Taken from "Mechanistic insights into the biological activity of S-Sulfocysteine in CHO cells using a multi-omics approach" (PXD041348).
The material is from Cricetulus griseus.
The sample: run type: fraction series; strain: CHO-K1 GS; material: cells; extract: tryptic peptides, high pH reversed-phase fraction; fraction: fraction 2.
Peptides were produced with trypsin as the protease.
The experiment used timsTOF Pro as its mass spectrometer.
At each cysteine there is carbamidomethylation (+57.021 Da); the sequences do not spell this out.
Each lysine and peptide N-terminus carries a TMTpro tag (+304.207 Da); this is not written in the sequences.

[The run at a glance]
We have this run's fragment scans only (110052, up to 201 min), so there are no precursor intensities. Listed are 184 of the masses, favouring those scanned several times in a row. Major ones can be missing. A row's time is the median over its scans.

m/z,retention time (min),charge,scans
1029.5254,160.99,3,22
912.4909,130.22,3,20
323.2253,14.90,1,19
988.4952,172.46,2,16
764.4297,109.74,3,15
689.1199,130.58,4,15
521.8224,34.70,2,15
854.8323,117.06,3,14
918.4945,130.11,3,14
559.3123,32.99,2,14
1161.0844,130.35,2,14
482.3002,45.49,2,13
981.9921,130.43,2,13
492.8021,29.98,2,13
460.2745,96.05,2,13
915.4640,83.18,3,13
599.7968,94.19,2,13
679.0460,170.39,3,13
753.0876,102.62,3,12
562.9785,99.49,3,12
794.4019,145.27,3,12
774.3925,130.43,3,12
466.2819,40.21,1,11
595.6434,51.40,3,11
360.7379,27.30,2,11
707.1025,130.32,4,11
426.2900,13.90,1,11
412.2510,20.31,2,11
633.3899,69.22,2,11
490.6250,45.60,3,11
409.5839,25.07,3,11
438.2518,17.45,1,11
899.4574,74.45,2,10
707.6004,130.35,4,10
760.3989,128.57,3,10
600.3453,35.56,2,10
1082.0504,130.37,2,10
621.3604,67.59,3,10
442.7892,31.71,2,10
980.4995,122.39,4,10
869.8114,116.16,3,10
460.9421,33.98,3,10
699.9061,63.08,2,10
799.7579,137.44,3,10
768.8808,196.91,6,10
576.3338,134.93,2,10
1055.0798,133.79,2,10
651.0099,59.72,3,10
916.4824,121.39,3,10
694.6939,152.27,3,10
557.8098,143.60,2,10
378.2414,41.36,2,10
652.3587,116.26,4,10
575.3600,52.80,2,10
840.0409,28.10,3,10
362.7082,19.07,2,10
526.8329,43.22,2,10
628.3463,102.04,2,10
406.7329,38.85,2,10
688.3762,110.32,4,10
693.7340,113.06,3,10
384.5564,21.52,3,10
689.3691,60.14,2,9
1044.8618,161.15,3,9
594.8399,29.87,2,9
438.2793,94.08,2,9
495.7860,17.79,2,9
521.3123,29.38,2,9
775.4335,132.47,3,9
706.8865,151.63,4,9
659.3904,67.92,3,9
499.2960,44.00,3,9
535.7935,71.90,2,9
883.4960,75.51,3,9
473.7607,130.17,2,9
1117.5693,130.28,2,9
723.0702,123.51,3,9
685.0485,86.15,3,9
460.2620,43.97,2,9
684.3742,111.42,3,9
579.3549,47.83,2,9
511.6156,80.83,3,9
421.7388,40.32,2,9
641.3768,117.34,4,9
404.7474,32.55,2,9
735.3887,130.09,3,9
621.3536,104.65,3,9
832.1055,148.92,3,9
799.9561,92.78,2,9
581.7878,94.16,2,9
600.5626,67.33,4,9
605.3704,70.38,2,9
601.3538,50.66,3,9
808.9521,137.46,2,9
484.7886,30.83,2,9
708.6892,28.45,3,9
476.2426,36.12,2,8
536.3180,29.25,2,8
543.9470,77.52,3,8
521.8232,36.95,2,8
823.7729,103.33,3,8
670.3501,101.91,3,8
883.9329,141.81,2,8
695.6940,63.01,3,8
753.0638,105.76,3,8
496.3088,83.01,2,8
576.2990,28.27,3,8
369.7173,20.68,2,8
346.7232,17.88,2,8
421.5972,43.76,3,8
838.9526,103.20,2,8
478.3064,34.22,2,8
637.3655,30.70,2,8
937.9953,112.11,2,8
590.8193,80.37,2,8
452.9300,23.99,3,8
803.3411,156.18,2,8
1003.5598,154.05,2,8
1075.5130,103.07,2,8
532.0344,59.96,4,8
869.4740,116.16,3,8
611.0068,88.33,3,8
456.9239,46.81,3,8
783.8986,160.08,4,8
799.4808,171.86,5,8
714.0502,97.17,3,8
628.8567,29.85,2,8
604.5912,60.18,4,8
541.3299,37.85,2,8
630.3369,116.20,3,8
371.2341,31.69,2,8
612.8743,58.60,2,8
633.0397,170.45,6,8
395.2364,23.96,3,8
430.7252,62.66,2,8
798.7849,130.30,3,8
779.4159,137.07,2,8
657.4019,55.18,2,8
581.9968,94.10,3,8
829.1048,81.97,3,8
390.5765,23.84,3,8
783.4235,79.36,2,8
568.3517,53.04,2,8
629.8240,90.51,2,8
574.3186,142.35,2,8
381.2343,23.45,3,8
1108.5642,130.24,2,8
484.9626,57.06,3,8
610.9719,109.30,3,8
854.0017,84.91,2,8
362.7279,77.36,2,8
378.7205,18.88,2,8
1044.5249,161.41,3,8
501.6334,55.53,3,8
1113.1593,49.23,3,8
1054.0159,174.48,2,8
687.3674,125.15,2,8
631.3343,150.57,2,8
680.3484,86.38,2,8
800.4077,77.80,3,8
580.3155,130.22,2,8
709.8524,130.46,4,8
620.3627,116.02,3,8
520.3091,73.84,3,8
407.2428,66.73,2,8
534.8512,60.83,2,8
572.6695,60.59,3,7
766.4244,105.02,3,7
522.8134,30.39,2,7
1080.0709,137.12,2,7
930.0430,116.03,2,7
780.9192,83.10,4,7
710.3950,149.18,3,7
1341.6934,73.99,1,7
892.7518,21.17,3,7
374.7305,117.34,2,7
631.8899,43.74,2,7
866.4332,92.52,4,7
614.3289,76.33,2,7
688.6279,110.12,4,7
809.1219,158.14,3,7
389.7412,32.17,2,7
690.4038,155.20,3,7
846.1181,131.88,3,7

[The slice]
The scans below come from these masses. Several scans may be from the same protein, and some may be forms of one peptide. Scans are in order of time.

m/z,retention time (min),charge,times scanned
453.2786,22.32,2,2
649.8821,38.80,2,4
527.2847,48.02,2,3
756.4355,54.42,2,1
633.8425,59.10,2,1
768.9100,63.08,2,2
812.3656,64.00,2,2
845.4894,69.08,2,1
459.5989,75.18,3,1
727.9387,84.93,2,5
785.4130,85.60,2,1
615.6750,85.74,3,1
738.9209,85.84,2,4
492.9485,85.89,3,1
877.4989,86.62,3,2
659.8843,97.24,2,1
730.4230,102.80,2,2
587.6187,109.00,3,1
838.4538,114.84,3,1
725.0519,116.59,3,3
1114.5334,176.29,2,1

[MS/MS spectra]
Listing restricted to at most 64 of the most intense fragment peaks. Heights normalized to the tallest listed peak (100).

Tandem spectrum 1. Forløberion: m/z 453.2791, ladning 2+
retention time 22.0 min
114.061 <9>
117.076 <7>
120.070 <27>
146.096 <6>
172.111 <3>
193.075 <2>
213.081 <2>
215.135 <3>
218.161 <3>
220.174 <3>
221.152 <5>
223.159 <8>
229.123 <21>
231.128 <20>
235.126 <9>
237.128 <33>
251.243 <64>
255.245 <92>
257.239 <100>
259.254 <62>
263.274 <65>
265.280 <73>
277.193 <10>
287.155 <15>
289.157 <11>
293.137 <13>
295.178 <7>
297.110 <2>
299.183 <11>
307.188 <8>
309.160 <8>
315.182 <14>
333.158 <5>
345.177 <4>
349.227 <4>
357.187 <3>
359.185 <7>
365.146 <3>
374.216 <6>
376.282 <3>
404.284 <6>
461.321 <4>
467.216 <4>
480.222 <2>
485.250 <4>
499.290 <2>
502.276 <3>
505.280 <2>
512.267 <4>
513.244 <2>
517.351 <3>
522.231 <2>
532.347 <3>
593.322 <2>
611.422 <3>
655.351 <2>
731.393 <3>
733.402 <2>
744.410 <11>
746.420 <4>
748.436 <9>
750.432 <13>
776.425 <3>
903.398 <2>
Peak labels: no assignments
Likeliest peptide: unassigned

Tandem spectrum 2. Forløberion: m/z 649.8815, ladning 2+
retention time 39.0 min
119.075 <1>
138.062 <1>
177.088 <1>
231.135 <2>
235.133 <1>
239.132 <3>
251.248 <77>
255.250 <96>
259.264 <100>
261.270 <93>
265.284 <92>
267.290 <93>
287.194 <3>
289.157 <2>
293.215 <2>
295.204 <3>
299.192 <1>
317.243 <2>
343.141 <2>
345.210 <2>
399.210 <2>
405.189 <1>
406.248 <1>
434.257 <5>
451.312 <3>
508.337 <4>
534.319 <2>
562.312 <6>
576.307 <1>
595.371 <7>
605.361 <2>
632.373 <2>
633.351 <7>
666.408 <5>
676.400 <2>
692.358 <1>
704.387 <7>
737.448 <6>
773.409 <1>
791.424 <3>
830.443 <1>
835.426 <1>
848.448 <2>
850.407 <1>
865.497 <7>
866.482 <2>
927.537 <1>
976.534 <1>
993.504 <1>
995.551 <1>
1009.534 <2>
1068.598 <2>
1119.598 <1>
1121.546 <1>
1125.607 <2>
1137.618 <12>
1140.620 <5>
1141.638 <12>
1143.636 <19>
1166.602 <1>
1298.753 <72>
Peak labels: y1 +K at 451.312 | y2 +G at 508.337 | y3 +S at 595.371 | y4 +A at 666.408 | y5 +A at 737.448 | y6 +Q at 865.497 | b1 +E at 434.257 | b2 +Q at 562.312 | b3 +A at 633.351 | b4 +A at 704.387 | b5 +S at 791.424 | b6 +G at 848.448 | b5-H2O at 773.409 | b6-H2O at 830.443 | a2 at 534.319 | a3 at 605.361 | precursor at 1298.753
Likeliest peptide: EQAASGK (very likely, 90%)
From: Eukaryotic translation initiation factor 2A (Eif2a, A0A8C2MH21)

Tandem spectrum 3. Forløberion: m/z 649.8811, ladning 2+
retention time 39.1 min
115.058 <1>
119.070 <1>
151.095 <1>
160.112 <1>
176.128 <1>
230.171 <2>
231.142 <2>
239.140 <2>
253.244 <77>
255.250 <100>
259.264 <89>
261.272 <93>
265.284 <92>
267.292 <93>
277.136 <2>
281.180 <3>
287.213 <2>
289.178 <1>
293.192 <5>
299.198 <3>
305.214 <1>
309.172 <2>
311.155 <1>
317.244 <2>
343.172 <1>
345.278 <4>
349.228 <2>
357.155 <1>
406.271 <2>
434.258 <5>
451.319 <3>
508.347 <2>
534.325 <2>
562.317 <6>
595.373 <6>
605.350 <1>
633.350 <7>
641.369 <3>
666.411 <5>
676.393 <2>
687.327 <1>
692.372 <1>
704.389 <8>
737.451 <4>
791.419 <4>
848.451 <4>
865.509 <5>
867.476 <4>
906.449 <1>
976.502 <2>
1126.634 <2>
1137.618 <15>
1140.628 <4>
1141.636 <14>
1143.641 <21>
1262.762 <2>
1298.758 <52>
The same precursor as scan 2 and at about the same time. Recurring here: that scan's b5, b6, y1, y2, y3, y4, y5 and y6.
Peak labels: y1 +K at 451.319 | y2 +G at 508.347 | y3 +S at 595.373 | y4 +A at 666.411 | y5 +A at 737.451 | y6 +Q at 865.509 | b1 +E at 434.258 | b2 +Q at 562.317 | b3 +A at 633.350 | b4 +A at 704.389 | b5 +S at 791.419 | b6 +G at 848.451 | a2 at 534.325 | a3 at 605.350 | a4 at 676.393 | precursor-NH3^2 at 641.369 | precursor at 1298.758 | whole tag at 305.214
Likeliest peptide: EQAASGK (very likely, 90%)
From: Eukaryotic translation initiation factor 2A (Eif2a, A0A8C2MH21)

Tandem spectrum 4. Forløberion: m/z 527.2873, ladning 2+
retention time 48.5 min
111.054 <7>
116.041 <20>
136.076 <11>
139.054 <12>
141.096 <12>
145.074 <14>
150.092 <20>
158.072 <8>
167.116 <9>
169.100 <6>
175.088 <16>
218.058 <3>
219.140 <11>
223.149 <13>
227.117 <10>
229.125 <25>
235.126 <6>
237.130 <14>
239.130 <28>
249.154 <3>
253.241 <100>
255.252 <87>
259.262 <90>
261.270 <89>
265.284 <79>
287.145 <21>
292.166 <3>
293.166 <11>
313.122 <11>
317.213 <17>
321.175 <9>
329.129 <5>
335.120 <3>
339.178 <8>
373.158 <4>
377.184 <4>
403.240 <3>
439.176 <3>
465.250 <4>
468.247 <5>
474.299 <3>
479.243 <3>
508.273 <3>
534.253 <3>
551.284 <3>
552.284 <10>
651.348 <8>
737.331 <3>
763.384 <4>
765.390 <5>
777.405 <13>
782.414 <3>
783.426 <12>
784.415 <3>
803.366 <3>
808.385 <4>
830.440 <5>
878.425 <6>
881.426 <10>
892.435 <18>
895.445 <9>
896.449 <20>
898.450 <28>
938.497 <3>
Peak labels: no assignments
Likeliest peptide: none found

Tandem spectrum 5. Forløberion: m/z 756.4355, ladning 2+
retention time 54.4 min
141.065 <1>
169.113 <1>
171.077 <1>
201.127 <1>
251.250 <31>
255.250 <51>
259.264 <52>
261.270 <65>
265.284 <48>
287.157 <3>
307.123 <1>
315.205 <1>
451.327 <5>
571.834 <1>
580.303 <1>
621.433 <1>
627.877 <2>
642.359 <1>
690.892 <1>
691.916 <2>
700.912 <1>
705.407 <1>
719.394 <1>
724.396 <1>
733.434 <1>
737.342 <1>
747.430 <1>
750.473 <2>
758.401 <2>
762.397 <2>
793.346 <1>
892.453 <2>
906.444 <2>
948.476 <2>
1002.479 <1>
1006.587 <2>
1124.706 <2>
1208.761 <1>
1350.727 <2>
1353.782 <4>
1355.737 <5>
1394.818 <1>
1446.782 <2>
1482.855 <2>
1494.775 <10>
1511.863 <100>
Peak labels: y1 +K at 451.327 | y3 +GL at 621.433 | y4 +E at 750.473 | y6 +QQ at 1006.587 | b4 at 762.397 | b6 +EG at 948.476 | y4-NH3 at 733.434 | precursor-H2O^2 at 747.430
Likeliest peptide: SNQQEGLK (very likely, 90%)
From: Protein PML (A0A8C2LMX5)

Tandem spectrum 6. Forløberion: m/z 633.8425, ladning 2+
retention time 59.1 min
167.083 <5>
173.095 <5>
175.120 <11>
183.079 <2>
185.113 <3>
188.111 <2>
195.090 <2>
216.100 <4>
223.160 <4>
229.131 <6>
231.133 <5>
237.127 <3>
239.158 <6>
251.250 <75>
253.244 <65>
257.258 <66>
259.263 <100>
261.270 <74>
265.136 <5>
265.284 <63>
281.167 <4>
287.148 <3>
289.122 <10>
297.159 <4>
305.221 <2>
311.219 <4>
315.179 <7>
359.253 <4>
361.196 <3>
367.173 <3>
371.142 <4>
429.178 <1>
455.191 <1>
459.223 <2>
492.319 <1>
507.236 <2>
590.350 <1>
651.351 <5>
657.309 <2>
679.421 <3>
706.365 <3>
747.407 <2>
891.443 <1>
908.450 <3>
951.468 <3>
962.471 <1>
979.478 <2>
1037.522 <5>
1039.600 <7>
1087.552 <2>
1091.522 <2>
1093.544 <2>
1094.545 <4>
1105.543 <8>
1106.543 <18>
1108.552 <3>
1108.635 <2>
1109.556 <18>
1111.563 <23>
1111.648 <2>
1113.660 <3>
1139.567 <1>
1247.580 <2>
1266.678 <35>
Peak labels: y1 +R at 175.120 | b3 +SQM at 651.351 | b5 +QE at 908.450 | b6 +A at 979.478 | b6-NH3 at 962.471 | a2 at 492.319 | precursor at 1266.678
Likeliest peptide: SQMQEALR (likely, 65%)
From: Family with sequence similarity 151, member B (Fam151b, G3HXB0), if the peptide is right

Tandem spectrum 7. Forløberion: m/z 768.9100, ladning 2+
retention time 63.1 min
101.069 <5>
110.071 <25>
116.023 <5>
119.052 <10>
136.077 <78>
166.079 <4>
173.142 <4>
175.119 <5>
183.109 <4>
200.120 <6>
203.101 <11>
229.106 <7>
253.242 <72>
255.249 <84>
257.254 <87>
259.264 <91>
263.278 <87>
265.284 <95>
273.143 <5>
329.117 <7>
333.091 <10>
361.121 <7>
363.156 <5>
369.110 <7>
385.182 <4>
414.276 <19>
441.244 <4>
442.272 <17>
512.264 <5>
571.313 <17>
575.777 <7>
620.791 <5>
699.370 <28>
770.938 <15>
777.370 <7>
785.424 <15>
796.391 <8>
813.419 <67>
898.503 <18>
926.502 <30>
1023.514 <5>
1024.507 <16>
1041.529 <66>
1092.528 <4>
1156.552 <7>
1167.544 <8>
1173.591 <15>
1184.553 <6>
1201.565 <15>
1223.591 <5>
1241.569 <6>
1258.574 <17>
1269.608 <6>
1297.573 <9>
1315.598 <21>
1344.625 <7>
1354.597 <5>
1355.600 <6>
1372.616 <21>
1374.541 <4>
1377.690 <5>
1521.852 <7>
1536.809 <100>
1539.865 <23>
Peak labels: y1 +R at 175.119 | y7 at 777.370 | precursor at 1536.809
Likeliest peptide: QIVDAQAACTR (toss-up, 60%)
From: Protein PML (A0A8C2LMX5), if the peptide is right

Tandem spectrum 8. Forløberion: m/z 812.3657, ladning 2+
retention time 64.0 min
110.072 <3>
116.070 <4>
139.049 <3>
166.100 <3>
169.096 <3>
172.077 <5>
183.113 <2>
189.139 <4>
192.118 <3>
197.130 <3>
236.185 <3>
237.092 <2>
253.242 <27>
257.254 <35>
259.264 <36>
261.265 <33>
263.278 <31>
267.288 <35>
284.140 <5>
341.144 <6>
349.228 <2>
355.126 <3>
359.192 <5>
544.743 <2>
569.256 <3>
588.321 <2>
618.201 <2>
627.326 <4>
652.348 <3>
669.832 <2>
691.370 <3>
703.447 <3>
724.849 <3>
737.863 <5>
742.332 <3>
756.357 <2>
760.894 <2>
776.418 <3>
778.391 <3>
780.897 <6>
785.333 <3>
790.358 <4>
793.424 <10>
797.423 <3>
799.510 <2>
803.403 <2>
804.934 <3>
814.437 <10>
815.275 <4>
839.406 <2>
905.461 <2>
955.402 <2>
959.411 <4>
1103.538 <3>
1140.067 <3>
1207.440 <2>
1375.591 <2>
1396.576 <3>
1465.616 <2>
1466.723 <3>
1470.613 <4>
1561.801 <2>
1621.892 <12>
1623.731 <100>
Peak labels: no assignments
Likeliest peptide: not identified

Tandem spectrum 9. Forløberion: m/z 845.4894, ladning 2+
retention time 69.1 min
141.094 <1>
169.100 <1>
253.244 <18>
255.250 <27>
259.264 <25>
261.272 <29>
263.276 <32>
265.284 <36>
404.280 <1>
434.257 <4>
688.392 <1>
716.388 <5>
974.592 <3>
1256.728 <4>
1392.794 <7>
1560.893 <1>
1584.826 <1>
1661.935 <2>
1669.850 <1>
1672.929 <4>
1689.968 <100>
Peak labels: y6 at 974.592 | y9 +PGQ at 1256.728 | b1 +E at 434.257 | b4 +PGQ at 716.388 | a4 at 688.392 | precursor at 1689.968
Likeliest peptide: EPGQPANQLK (toss-up, 60%)
From: BTB/POZ domain-containing protein KCTD14 isoform X2 (Kctd14, A0A9J7FMI2), if the peptide is right

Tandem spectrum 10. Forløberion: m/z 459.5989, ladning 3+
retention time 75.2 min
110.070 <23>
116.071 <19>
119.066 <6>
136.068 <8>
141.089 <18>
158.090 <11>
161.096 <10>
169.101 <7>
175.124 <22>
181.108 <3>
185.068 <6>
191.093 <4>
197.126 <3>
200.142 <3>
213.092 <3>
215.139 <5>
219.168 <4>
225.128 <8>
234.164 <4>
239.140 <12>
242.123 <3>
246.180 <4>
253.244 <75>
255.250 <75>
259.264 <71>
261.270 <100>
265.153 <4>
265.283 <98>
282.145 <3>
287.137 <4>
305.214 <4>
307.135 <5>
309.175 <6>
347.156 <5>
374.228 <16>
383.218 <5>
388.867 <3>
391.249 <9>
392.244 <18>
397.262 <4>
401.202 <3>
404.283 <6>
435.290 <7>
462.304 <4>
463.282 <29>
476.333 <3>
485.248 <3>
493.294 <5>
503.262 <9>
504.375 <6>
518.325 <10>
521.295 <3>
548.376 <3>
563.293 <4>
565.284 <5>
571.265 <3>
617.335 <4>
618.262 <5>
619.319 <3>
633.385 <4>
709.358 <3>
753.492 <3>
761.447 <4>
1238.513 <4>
Peak labels: y4 at 503.262 | b1 +S at 392.244 | b2 +A at 463.282 | b4 +IG at 633.385 | b5 +Q at 761.447 | y1-NH3 at 158.090 | y4-H2O at 485.248 | a2 at 435.290 | a3 at 548.376 | whole tag at 305.214
Likeliest peptide: SAIGQLEQAR (very likely, 90%)
From: Protein PML (A0A8C2LMX5)

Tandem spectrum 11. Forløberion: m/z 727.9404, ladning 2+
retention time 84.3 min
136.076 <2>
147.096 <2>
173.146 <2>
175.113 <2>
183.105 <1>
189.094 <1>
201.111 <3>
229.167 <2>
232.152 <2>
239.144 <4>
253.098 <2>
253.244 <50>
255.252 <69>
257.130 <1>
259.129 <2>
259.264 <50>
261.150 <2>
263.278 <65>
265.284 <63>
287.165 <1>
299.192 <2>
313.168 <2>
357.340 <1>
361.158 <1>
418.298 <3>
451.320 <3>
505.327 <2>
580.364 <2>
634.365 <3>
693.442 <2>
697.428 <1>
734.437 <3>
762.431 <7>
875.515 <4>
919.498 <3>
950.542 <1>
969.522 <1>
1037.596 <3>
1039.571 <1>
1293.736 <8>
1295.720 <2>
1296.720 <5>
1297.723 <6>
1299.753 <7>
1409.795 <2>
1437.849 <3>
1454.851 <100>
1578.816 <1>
Peak labels: y1 +K at 451.320 | y2 +E at 580.364 | y3 +L at 693.442 | y5 +QE at 950.542 | y6 +S at 1037.596 | b1 +L at 418.298 | b2 +S at 505.327 | b4 +QE at 762.431 | b5 +L at 875.515 | a4 at 734.437
Likeliest peptide: LSQELEK (very likely, 90%)
From: Protein Daple (H671_5g13796, A0A061I6I4)

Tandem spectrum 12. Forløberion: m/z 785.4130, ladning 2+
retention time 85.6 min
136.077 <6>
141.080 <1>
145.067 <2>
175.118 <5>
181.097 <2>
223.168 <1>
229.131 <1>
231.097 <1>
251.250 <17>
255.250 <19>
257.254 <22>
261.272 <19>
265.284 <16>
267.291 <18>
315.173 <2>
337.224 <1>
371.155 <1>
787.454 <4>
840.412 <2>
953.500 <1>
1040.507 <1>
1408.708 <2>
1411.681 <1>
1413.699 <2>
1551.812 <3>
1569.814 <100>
Peak labels: y1 +R at 175.118 | b4 at 840.412 | b5 +I at 953.500 | b6 +S at 1040.507 | precursor at 1569.814 | imm Y at 136.077
Likeliest peptide: DYQEISGQLGR (very likely, 90%)
From: Protein PML (A0A8C2LMX5)

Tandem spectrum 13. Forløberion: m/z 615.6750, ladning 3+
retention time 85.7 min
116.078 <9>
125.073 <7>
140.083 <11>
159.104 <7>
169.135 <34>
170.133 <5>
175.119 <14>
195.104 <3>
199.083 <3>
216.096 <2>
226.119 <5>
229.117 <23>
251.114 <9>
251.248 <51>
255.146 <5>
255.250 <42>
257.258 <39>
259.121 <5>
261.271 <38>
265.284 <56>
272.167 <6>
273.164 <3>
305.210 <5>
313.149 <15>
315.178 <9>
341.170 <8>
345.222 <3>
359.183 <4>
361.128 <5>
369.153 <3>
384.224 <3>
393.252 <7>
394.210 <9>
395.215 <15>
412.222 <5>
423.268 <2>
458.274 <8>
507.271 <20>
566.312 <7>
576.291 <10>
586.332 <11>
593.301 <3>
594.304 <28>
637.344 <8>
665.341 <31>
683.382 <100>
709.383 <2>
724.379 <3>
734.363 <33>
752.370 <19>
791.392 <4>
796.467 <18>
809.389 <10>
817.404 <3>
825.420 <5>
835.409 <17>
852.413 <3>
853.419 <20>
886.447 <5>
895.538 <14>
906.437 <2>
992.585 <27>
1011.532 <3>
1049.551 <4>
Peak labels: y1 +R at 175.119 | y2 +P at 272.167 | y4 +SV at 458.274 | y5 +Q at 586.332 | y6 +P at 683.382 | y7 +I at 796.467 | y8 +V at 895.538 | y9 +P at 992.585 | b2 +SD at 507.271 | b3 +S at 594.304 | b4 +A at 665.341 | b5 +S at 752.370 | b6 +T at 853.419 | b8 +PV at 1049.551 | y2-NH3 at 255.146 | b3-H2O at 576.291 | b5-H2O at 734.363 | b6-H2O at 835.409 | a3 at 566.312 | a4 at 637.344 | a5 at 724.379 | a6 at 825.420 | int. QS at 216.096 | int. PQ at 226.119 | int. PQS at 313.149
Likeliest peptide: SDSASTPVIPQSVPR (near certain, 99%)
From: Eukaryotic translation initiation factor 2A (Eif2a, A0A8C2MH21)

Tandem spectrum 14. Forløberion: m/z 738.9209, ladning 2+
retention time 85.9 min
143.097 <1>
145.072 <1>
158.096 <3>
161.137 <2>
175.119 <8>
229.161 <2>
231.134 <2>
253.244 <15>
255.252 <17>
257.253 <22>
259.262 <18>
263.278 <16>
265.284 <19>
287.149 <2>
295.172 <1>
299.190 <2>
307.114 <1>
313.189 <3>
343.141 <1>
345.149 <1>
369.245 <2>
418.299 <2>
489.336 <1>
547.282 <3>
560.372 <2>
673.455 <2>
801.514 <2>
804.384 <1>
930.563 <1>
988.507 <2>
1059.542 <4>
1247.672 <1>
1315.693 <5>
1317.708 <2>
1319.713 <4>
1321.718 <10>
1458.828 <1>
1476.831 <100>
Peak labels: y1 +R at 175.119 | y5 at 547.282 | y7 +QE at 804.384 | y9 +AI at 988.507 | y10 +A at 1059.542 | b1 +L at 418.299 | b2 +A at 489.336 | b3 +A at 560.372 | b4 +I at 673.455 | b5 +Q at 801.514 | b6 +E at 930.563 | precursor at 1476.831
Likeliest peptide: LAAIQESGVER (very likely, 90%)
From: Proteasome subunit beta (Psmb6, A0A3L7GMZ6)

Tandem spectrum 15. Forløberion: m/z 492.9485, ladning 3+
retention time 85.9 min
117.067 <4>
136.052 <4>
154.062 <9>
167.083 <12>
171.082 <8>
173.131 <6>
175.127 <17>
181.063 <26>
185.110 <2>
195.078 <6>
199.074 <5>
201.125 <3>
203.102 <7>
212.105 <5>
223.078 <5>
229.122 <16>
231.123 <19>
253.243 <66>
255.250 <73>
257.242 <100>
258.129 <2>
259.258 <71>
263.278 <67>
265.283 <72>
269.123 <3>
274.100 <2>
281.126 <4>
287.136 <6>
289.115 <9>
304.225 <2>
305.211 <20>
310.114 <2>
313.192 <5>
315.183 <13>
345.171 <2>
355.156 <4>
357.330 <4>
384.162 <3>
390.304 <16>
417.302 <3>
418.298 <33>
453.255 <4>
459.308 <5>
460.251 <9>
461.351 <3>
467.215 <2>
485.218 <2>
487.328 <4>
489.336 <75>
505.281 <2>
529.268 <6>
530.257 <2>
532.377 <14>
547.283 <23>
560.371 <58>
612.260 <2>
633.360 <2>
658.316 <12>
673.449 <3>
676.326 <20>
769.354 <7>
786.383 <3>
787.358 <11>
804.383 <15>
Same neutral mass as scan 14, at another charge and at about the same time. Shared peaks include scan 14's b1, b2, b3, y5 and y7.
Peak labels: y4 at 460.251 | y5 +S at 547.283 | y6 +E at 676.326 | y7 +Q at 804.383 | b1 +L at 418.298 | b2 +A at 489.336 | b3 +A at 560.371 | y2-NH3 at 287.136 | y5-H2O at 529.268 | y5-NH3 at 530.257 | y6-H2O at 658.316 | y7-NH3 at 787.358 | a1 at 390.304 | a3 at 532.377
Likeliest peptide: LAAIQESGVER (near certain, 99%)
From: Proteasome subunit beta (Psmb6, A0A3L7GMZ6)

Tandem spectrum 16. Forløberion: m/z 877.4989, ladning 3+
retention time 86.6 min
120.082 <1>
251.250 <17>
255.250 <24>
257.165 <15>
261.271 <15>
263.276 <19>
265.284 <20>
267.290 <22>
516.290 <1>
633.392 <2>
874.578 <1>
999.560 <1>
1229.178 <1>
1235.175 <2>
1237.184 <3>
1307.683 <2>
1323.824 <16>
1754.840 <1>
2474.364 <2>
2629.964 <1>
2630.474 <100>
Peak labels: y6 at 1323.824 | y13^2 at 999.560 | b3 +NTI at 633.392 | b10 at 1307.683 | precursor at 2630.474
Likeliest peptide: NTITQSVSGDPEVDKK (toss-up, 60%)
From: Eukaryotic translation initiation factor 2A (Eif2a, A0A8C2MH21), if the peptide is right

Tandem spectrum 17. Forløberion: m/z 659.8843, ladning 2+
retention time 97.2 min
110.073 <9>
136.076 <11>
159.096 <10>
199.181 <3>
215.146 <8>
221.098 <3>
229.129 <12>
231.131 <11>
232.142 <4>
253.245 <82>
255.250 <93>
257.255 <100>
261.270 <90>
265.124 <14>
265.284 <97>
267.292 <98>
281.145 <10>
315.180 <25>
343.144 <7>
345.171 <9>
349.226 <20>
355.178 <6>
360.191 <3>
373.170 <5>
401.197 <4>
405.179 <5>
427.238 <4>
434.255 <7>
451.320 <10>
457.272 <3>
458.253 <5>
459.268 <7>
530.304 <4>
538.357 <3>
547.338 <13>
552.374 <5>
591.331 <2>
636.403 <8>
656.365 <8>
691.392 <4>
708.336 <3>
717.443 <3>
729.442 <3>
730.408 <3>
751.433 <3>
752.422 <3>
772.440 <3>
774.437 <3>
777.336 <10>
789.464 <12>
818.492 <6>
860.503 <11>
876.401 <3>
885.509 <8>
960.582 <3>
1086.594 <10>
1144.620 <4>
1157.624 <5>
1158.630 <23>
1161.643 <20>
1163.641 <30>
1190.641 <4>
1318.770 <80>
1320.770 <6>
Peak labels: y4 at 459.268 | y5 +A at 530.304 | y7 +LE at 772.440 | y8 +L at 885.509 | b1 +E at 434.255 | b2 +L at 547.338 | b4 +LE at 789.464 | b5 +A at 860.503 | y2-NH3 at 229.129
Likeliest peptide: ELLEAVNAR (toss-up, 45%)
From: Protein PML (A0A8C2LMX5), if the peptide is right

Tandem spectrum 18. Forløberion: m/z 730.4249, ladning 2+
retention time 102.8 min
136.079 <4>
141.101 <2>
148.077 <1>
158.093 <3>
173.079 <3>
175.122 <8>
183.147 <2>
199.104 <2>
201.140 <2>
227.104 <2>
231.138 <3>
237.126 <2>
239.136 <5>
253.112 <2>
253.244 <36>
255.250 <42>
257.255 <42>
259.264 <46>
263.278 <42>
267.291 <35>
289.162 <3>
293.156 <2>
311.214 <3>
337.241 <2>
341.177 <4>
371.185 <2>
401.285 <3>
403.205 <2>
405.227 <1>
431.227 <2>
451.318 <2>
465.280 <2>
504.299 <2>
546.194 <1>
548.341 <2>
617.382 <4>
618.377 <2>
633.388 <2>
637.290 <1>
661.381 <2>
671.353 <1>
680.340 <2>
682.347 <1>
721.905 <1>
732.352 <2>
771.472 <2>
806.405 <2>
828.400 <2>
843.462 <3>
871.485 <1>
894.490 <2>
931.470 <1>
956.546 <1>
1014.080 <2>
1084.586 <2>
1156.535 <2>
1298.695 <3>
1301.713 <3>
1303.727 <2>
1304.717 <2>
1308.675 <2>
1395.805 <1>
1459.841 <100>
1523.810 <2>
Peak labels: y1 +R at 175.122 | y3 +LL at 401.285 | y7 at 843.462 | y8 +L at 956.546 | y9 +Q at 1084.586 | b3 +AQL at 617.382 | y1-NH3 at 158.093 | precursor-NH3^2 at 721.905 | precursor at 1459.841
Likeliest peptide: AQLPESELLR (toss-up, 45%)
From: Protrudin (Zfyve27, A0A8C2LDU7), if the peptide is right

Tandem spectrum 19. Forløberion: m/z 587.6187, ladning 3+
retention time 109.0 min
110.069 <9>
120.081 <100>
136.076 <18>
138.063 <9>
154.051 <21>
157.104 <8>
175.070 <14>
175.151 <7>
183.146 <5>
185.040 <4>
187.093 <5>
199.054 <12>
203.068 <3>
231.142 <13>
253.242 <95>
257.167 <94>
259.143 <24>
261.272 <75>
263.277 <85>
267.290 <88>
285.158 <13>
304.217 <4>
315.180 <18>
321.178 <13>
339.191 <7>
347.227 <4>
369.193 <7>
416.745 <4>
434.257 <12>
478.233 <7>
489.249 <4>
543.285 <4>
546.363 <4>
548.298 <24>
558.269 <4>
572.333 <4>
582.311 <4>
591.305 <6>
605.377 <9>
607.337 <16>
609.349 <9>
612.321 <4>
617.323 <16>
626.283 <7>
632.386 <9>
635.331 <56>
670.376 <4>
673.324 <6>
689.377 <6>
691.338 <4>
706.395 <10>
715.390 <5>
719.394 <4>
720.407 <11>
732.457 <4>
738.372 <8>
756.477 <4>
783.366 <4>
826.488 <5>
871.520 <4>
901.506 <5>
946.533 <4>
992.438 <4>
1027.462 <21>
Peak labels: y4 at 478.233 | y5 +L at 591.305 | y6 +F at 738.372 | y8 +CE at 1027.462 | b1 +E at 434.257 | b2 +N at 548.298 | b3 +S at 635.331 | y2-NH3 at 259.143 | b3-H2O at 617.323 | a3 at 607.337 | imm F at 120.081
Likeliest peptide: ENSVCEFLDSTR (near certain, 99%)
From: Protein PML (A0A8C2LMX5)

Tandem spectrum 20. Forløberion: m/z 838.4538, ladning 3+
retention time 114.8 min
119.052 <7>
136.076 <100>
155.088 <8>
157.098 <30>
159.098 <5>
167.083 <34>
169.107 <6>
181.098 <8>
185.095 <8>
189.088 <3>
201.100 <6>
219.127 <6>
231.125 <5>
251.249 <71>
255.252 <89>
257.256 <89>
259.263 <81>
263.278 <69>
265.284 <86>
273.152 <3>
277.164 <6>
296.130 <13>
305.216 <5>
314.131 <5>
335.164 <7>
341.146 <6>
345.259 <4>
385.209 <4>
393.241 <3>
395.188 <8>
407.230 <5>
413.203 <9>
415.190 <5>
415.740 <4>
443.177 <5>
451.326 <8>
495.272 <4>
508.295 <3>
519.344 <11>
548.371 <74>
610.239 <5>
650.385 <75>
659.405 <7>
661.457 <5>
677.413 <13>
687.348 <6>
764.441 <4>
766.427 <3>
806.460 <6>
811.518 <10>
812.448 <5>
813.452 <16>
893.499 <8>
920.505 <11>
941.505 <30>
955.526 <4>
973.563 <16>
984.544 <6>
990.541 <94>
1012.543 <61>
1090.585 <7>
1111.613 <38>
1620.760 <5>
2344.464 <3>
Peak labels: y2 +PK at 548.371 | y3 +E at 677.413 | y4 +E at 806.460 | y6 +PS at 990.541 | b2 +TI at 519.344 | b3 +M at 650.385 | b4 +Y at 813.452 | b5 +Q at 941.505 | b6 +A at 1012.543 | b7 +V at 1111.613 | y3-H2O at 659.405 | a6 at 984.544 | int. VPSE at 413.203 | int. PSEE at 443.177 | imm Y at 136.076 | whole tag at 305.216
Likeliest peptide: TIMYQAVPSEVPSEEPK (near certain, 99%)
From: Eukaryotic translation initiation factor 2A (Eif2a, A0A8C2MH21)

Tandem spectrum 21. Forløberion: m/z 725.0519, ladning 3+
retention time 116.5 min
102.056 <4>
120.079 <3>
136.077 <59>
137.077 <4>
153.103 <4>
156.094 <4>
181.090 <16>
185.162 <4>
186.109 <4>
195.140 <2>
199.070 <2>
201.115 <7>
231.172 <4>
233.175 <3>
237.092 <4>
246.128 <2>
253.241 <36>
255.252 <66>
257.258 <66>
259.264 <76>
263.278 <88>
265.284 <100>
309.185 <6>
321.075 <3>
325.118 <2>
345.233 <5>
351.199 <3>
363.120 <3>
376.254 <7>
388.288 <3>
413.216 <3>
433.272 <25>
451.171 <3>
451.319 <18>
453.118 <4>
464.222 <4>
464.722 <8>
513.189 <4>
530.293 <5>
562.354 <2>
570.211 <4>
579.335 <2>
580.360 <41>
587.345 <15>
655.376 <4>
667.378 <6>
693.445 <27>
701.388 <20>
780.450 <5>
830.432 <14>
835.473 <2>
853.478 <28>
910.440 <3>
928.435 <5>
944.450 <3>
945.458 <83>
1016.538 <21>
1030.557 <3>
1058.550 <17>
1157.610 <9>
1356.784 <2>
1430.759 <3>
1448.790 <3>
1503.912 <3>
Peak labels: y1 +K at 451.319 | y2 +E at 580.360 | y3 +L at 693.445 | y4 +C at 853.478 | y5 +Y at 1016.538 | b1 +A at 376.254 | b2 +G at 433.272 | b4 +PG at 587.345 | b5 +N at 701.388 | b6 +E at 830.432 | b7 +D at 945.458 | b8 +L at 1058.550 | b9 +V at 1157.610 | y2-H2O at 562.354 | y4-H2O at 835.473 | b7-NH3 at 928.435 | int. PGNED at 513.189 | imm E at 102.056 | imm Y at 136.077
Likeliest peptide: AGPGNEDLVYCLEK (near certain, 99%)
From: BTB/POZ domain-containing protein KCTD14 isoform X2 (Kctd14, A0A9J7FMI2)

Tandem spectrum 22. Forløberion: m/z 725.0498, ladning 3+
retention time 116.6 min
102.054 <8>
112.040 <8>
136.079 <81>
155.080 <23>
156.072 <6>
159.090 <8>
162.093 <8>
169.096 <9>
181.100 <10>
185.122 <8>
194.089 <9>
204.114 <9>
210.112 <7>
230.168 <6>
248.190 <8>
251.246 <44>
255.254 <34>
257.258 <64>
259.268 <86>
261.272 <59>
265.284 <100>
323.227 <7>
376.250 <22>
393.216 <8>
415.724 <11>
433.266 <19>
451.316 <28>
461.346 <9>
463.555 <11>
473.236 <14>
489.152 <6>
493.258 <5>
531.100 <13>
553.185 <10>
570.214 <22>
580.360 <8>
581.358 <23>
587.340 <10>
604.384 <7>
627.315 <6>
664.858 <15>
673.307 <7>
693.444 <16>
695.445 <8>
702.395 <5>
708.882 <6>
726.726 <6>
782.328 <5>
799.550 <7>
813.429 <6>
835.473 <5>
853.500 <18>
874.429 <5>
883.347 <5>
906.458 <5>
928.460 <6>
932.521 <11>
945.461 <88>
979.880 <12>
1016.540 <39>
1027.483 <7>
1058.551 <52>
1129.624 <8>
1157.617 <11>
Same precursor as scan 21 and at about the same time. The peaks in common include scan 21's b4, b7, b8, b9, y1, y2, y3 and y5.
Peak labels: y1 +K at 451.316 | y2 +E at 580.360 | y3 +L at 693.444 | y5 +YC at 1016.540 | b1 +A at 376.250 | b2 +G at 433.266 | b4 +PG at 587.340 | b7 +NED at 945.461 | b8 +L at 1058.551 | b9 +V at 1157.617 | y4-H2O at 835.473 | imm E at 102.054
Likeliest peptide: AGPGNEDLVYCLEK (near certain, 99%)
From: BTB/POZ domain-containing protein KCTD14 isoform X2 (Kctd14, A0A9J7FMI2)

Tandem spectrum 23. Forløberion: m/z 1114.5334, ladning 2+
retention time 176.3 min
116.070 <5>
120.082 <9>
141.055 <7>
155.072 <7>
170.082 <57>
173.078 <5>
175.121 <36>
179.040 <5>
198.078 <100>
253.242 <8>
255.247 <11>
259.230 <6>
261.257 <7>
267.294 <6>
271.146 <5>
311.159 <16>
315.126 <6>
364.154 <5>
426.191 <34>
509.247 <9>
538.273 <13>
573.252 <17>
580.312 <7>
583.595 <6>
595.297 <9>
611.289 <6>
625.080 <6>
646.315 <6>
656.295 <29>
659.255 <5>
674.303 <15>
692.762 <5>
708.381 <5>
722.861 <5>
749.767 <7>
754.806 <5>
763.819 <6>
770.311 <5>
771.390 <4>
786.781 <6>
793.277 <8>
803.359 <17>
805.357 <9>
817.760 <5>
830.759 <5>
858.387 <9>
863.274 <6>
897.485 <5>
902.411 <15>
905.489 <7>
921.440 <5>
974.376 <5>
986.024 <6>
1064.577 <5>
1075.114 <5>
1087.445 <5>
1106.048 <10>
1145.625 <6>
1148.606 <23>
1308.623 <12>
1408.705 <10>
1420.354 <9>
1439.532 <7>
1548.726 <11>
Peak labels: no assignments
Likeliest peptide: unknown

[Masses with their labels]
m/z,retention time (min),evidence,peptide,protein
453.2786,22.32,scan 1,unknown,-
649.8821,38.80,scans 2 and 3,EQAASGK,Eif2a
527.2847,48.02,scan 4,unknown,-
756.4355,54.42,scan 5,SNQQEGLK,Protein PML (A0A8C2LMX5)
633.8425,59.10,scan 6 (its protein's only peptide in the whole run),SQMQEALR (uncertain),"Fam151b, if the peptide is right (rests on one peptide)"
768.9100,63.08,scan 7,QIVDAQAACTR (uncertain),"Protein PML (A0A8C2LMX5), if the peptide is right"
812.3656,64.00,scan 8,unknown,-
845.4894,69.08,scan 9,EPGQPANQLK (uncertain),"Kctd14, if the peptide is right"
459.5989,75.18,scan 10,SAIGQLEQAR,Protein PML (A0A8C2LMX5)
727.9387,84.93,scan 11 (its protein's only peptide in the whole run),LSQELEK,Protein Daple (A0A061I6I4) (rests on one peptide)
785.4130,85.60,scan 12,DYQEISGQLGR,Protein PML (A0A8C2LMX5)
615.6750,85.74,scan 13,SDSASTPVIPQSVPR,Eif2a
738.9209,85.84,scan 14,LAAIQESGVER,Psmb6
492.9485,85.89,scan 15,LAAIQESGVER,Psmb6
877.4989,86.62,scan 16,NTITQSVSGDPEVDKK (uncertain),"Eif2a, if the peptide is right"
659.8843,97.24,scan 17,ELLEAVNAR (only a guess),"Protein PML (A0A8C2LMX5), if the peptide is right"
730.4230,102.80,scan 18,AQLPESELLR (only a guess),"Zfyve27, if the peptide is right"
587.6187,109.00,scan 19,ENSVCEFLDSTR,Protein PML (A0A8C2LMX5)
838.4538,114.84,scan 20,TIMYQAVPSEVPSEEPK,Eif2a
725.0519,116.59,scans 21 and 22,AGPGNEDLVYCLEK,Kctd14
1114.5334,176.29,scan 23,unknown,-

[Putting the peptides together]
- Scans 2, 3, 13 and 20: 3 peptides of Eukaryotic translation initiation factor 2A (Eif2a, A0A8C2MH21). These scans cover residues 435-451, 513-527 and 559-565 of its 592 residues. Scan 16 may belong here too.
- Scans 5, 10, 12 and 19: 4 peptides of Protein PML (A0A8C2LMX5). These scans cover residues 168-179, 259-268, 304-314 and 808-815 of its 883 residues. Scans 7 and 17 may belong here too.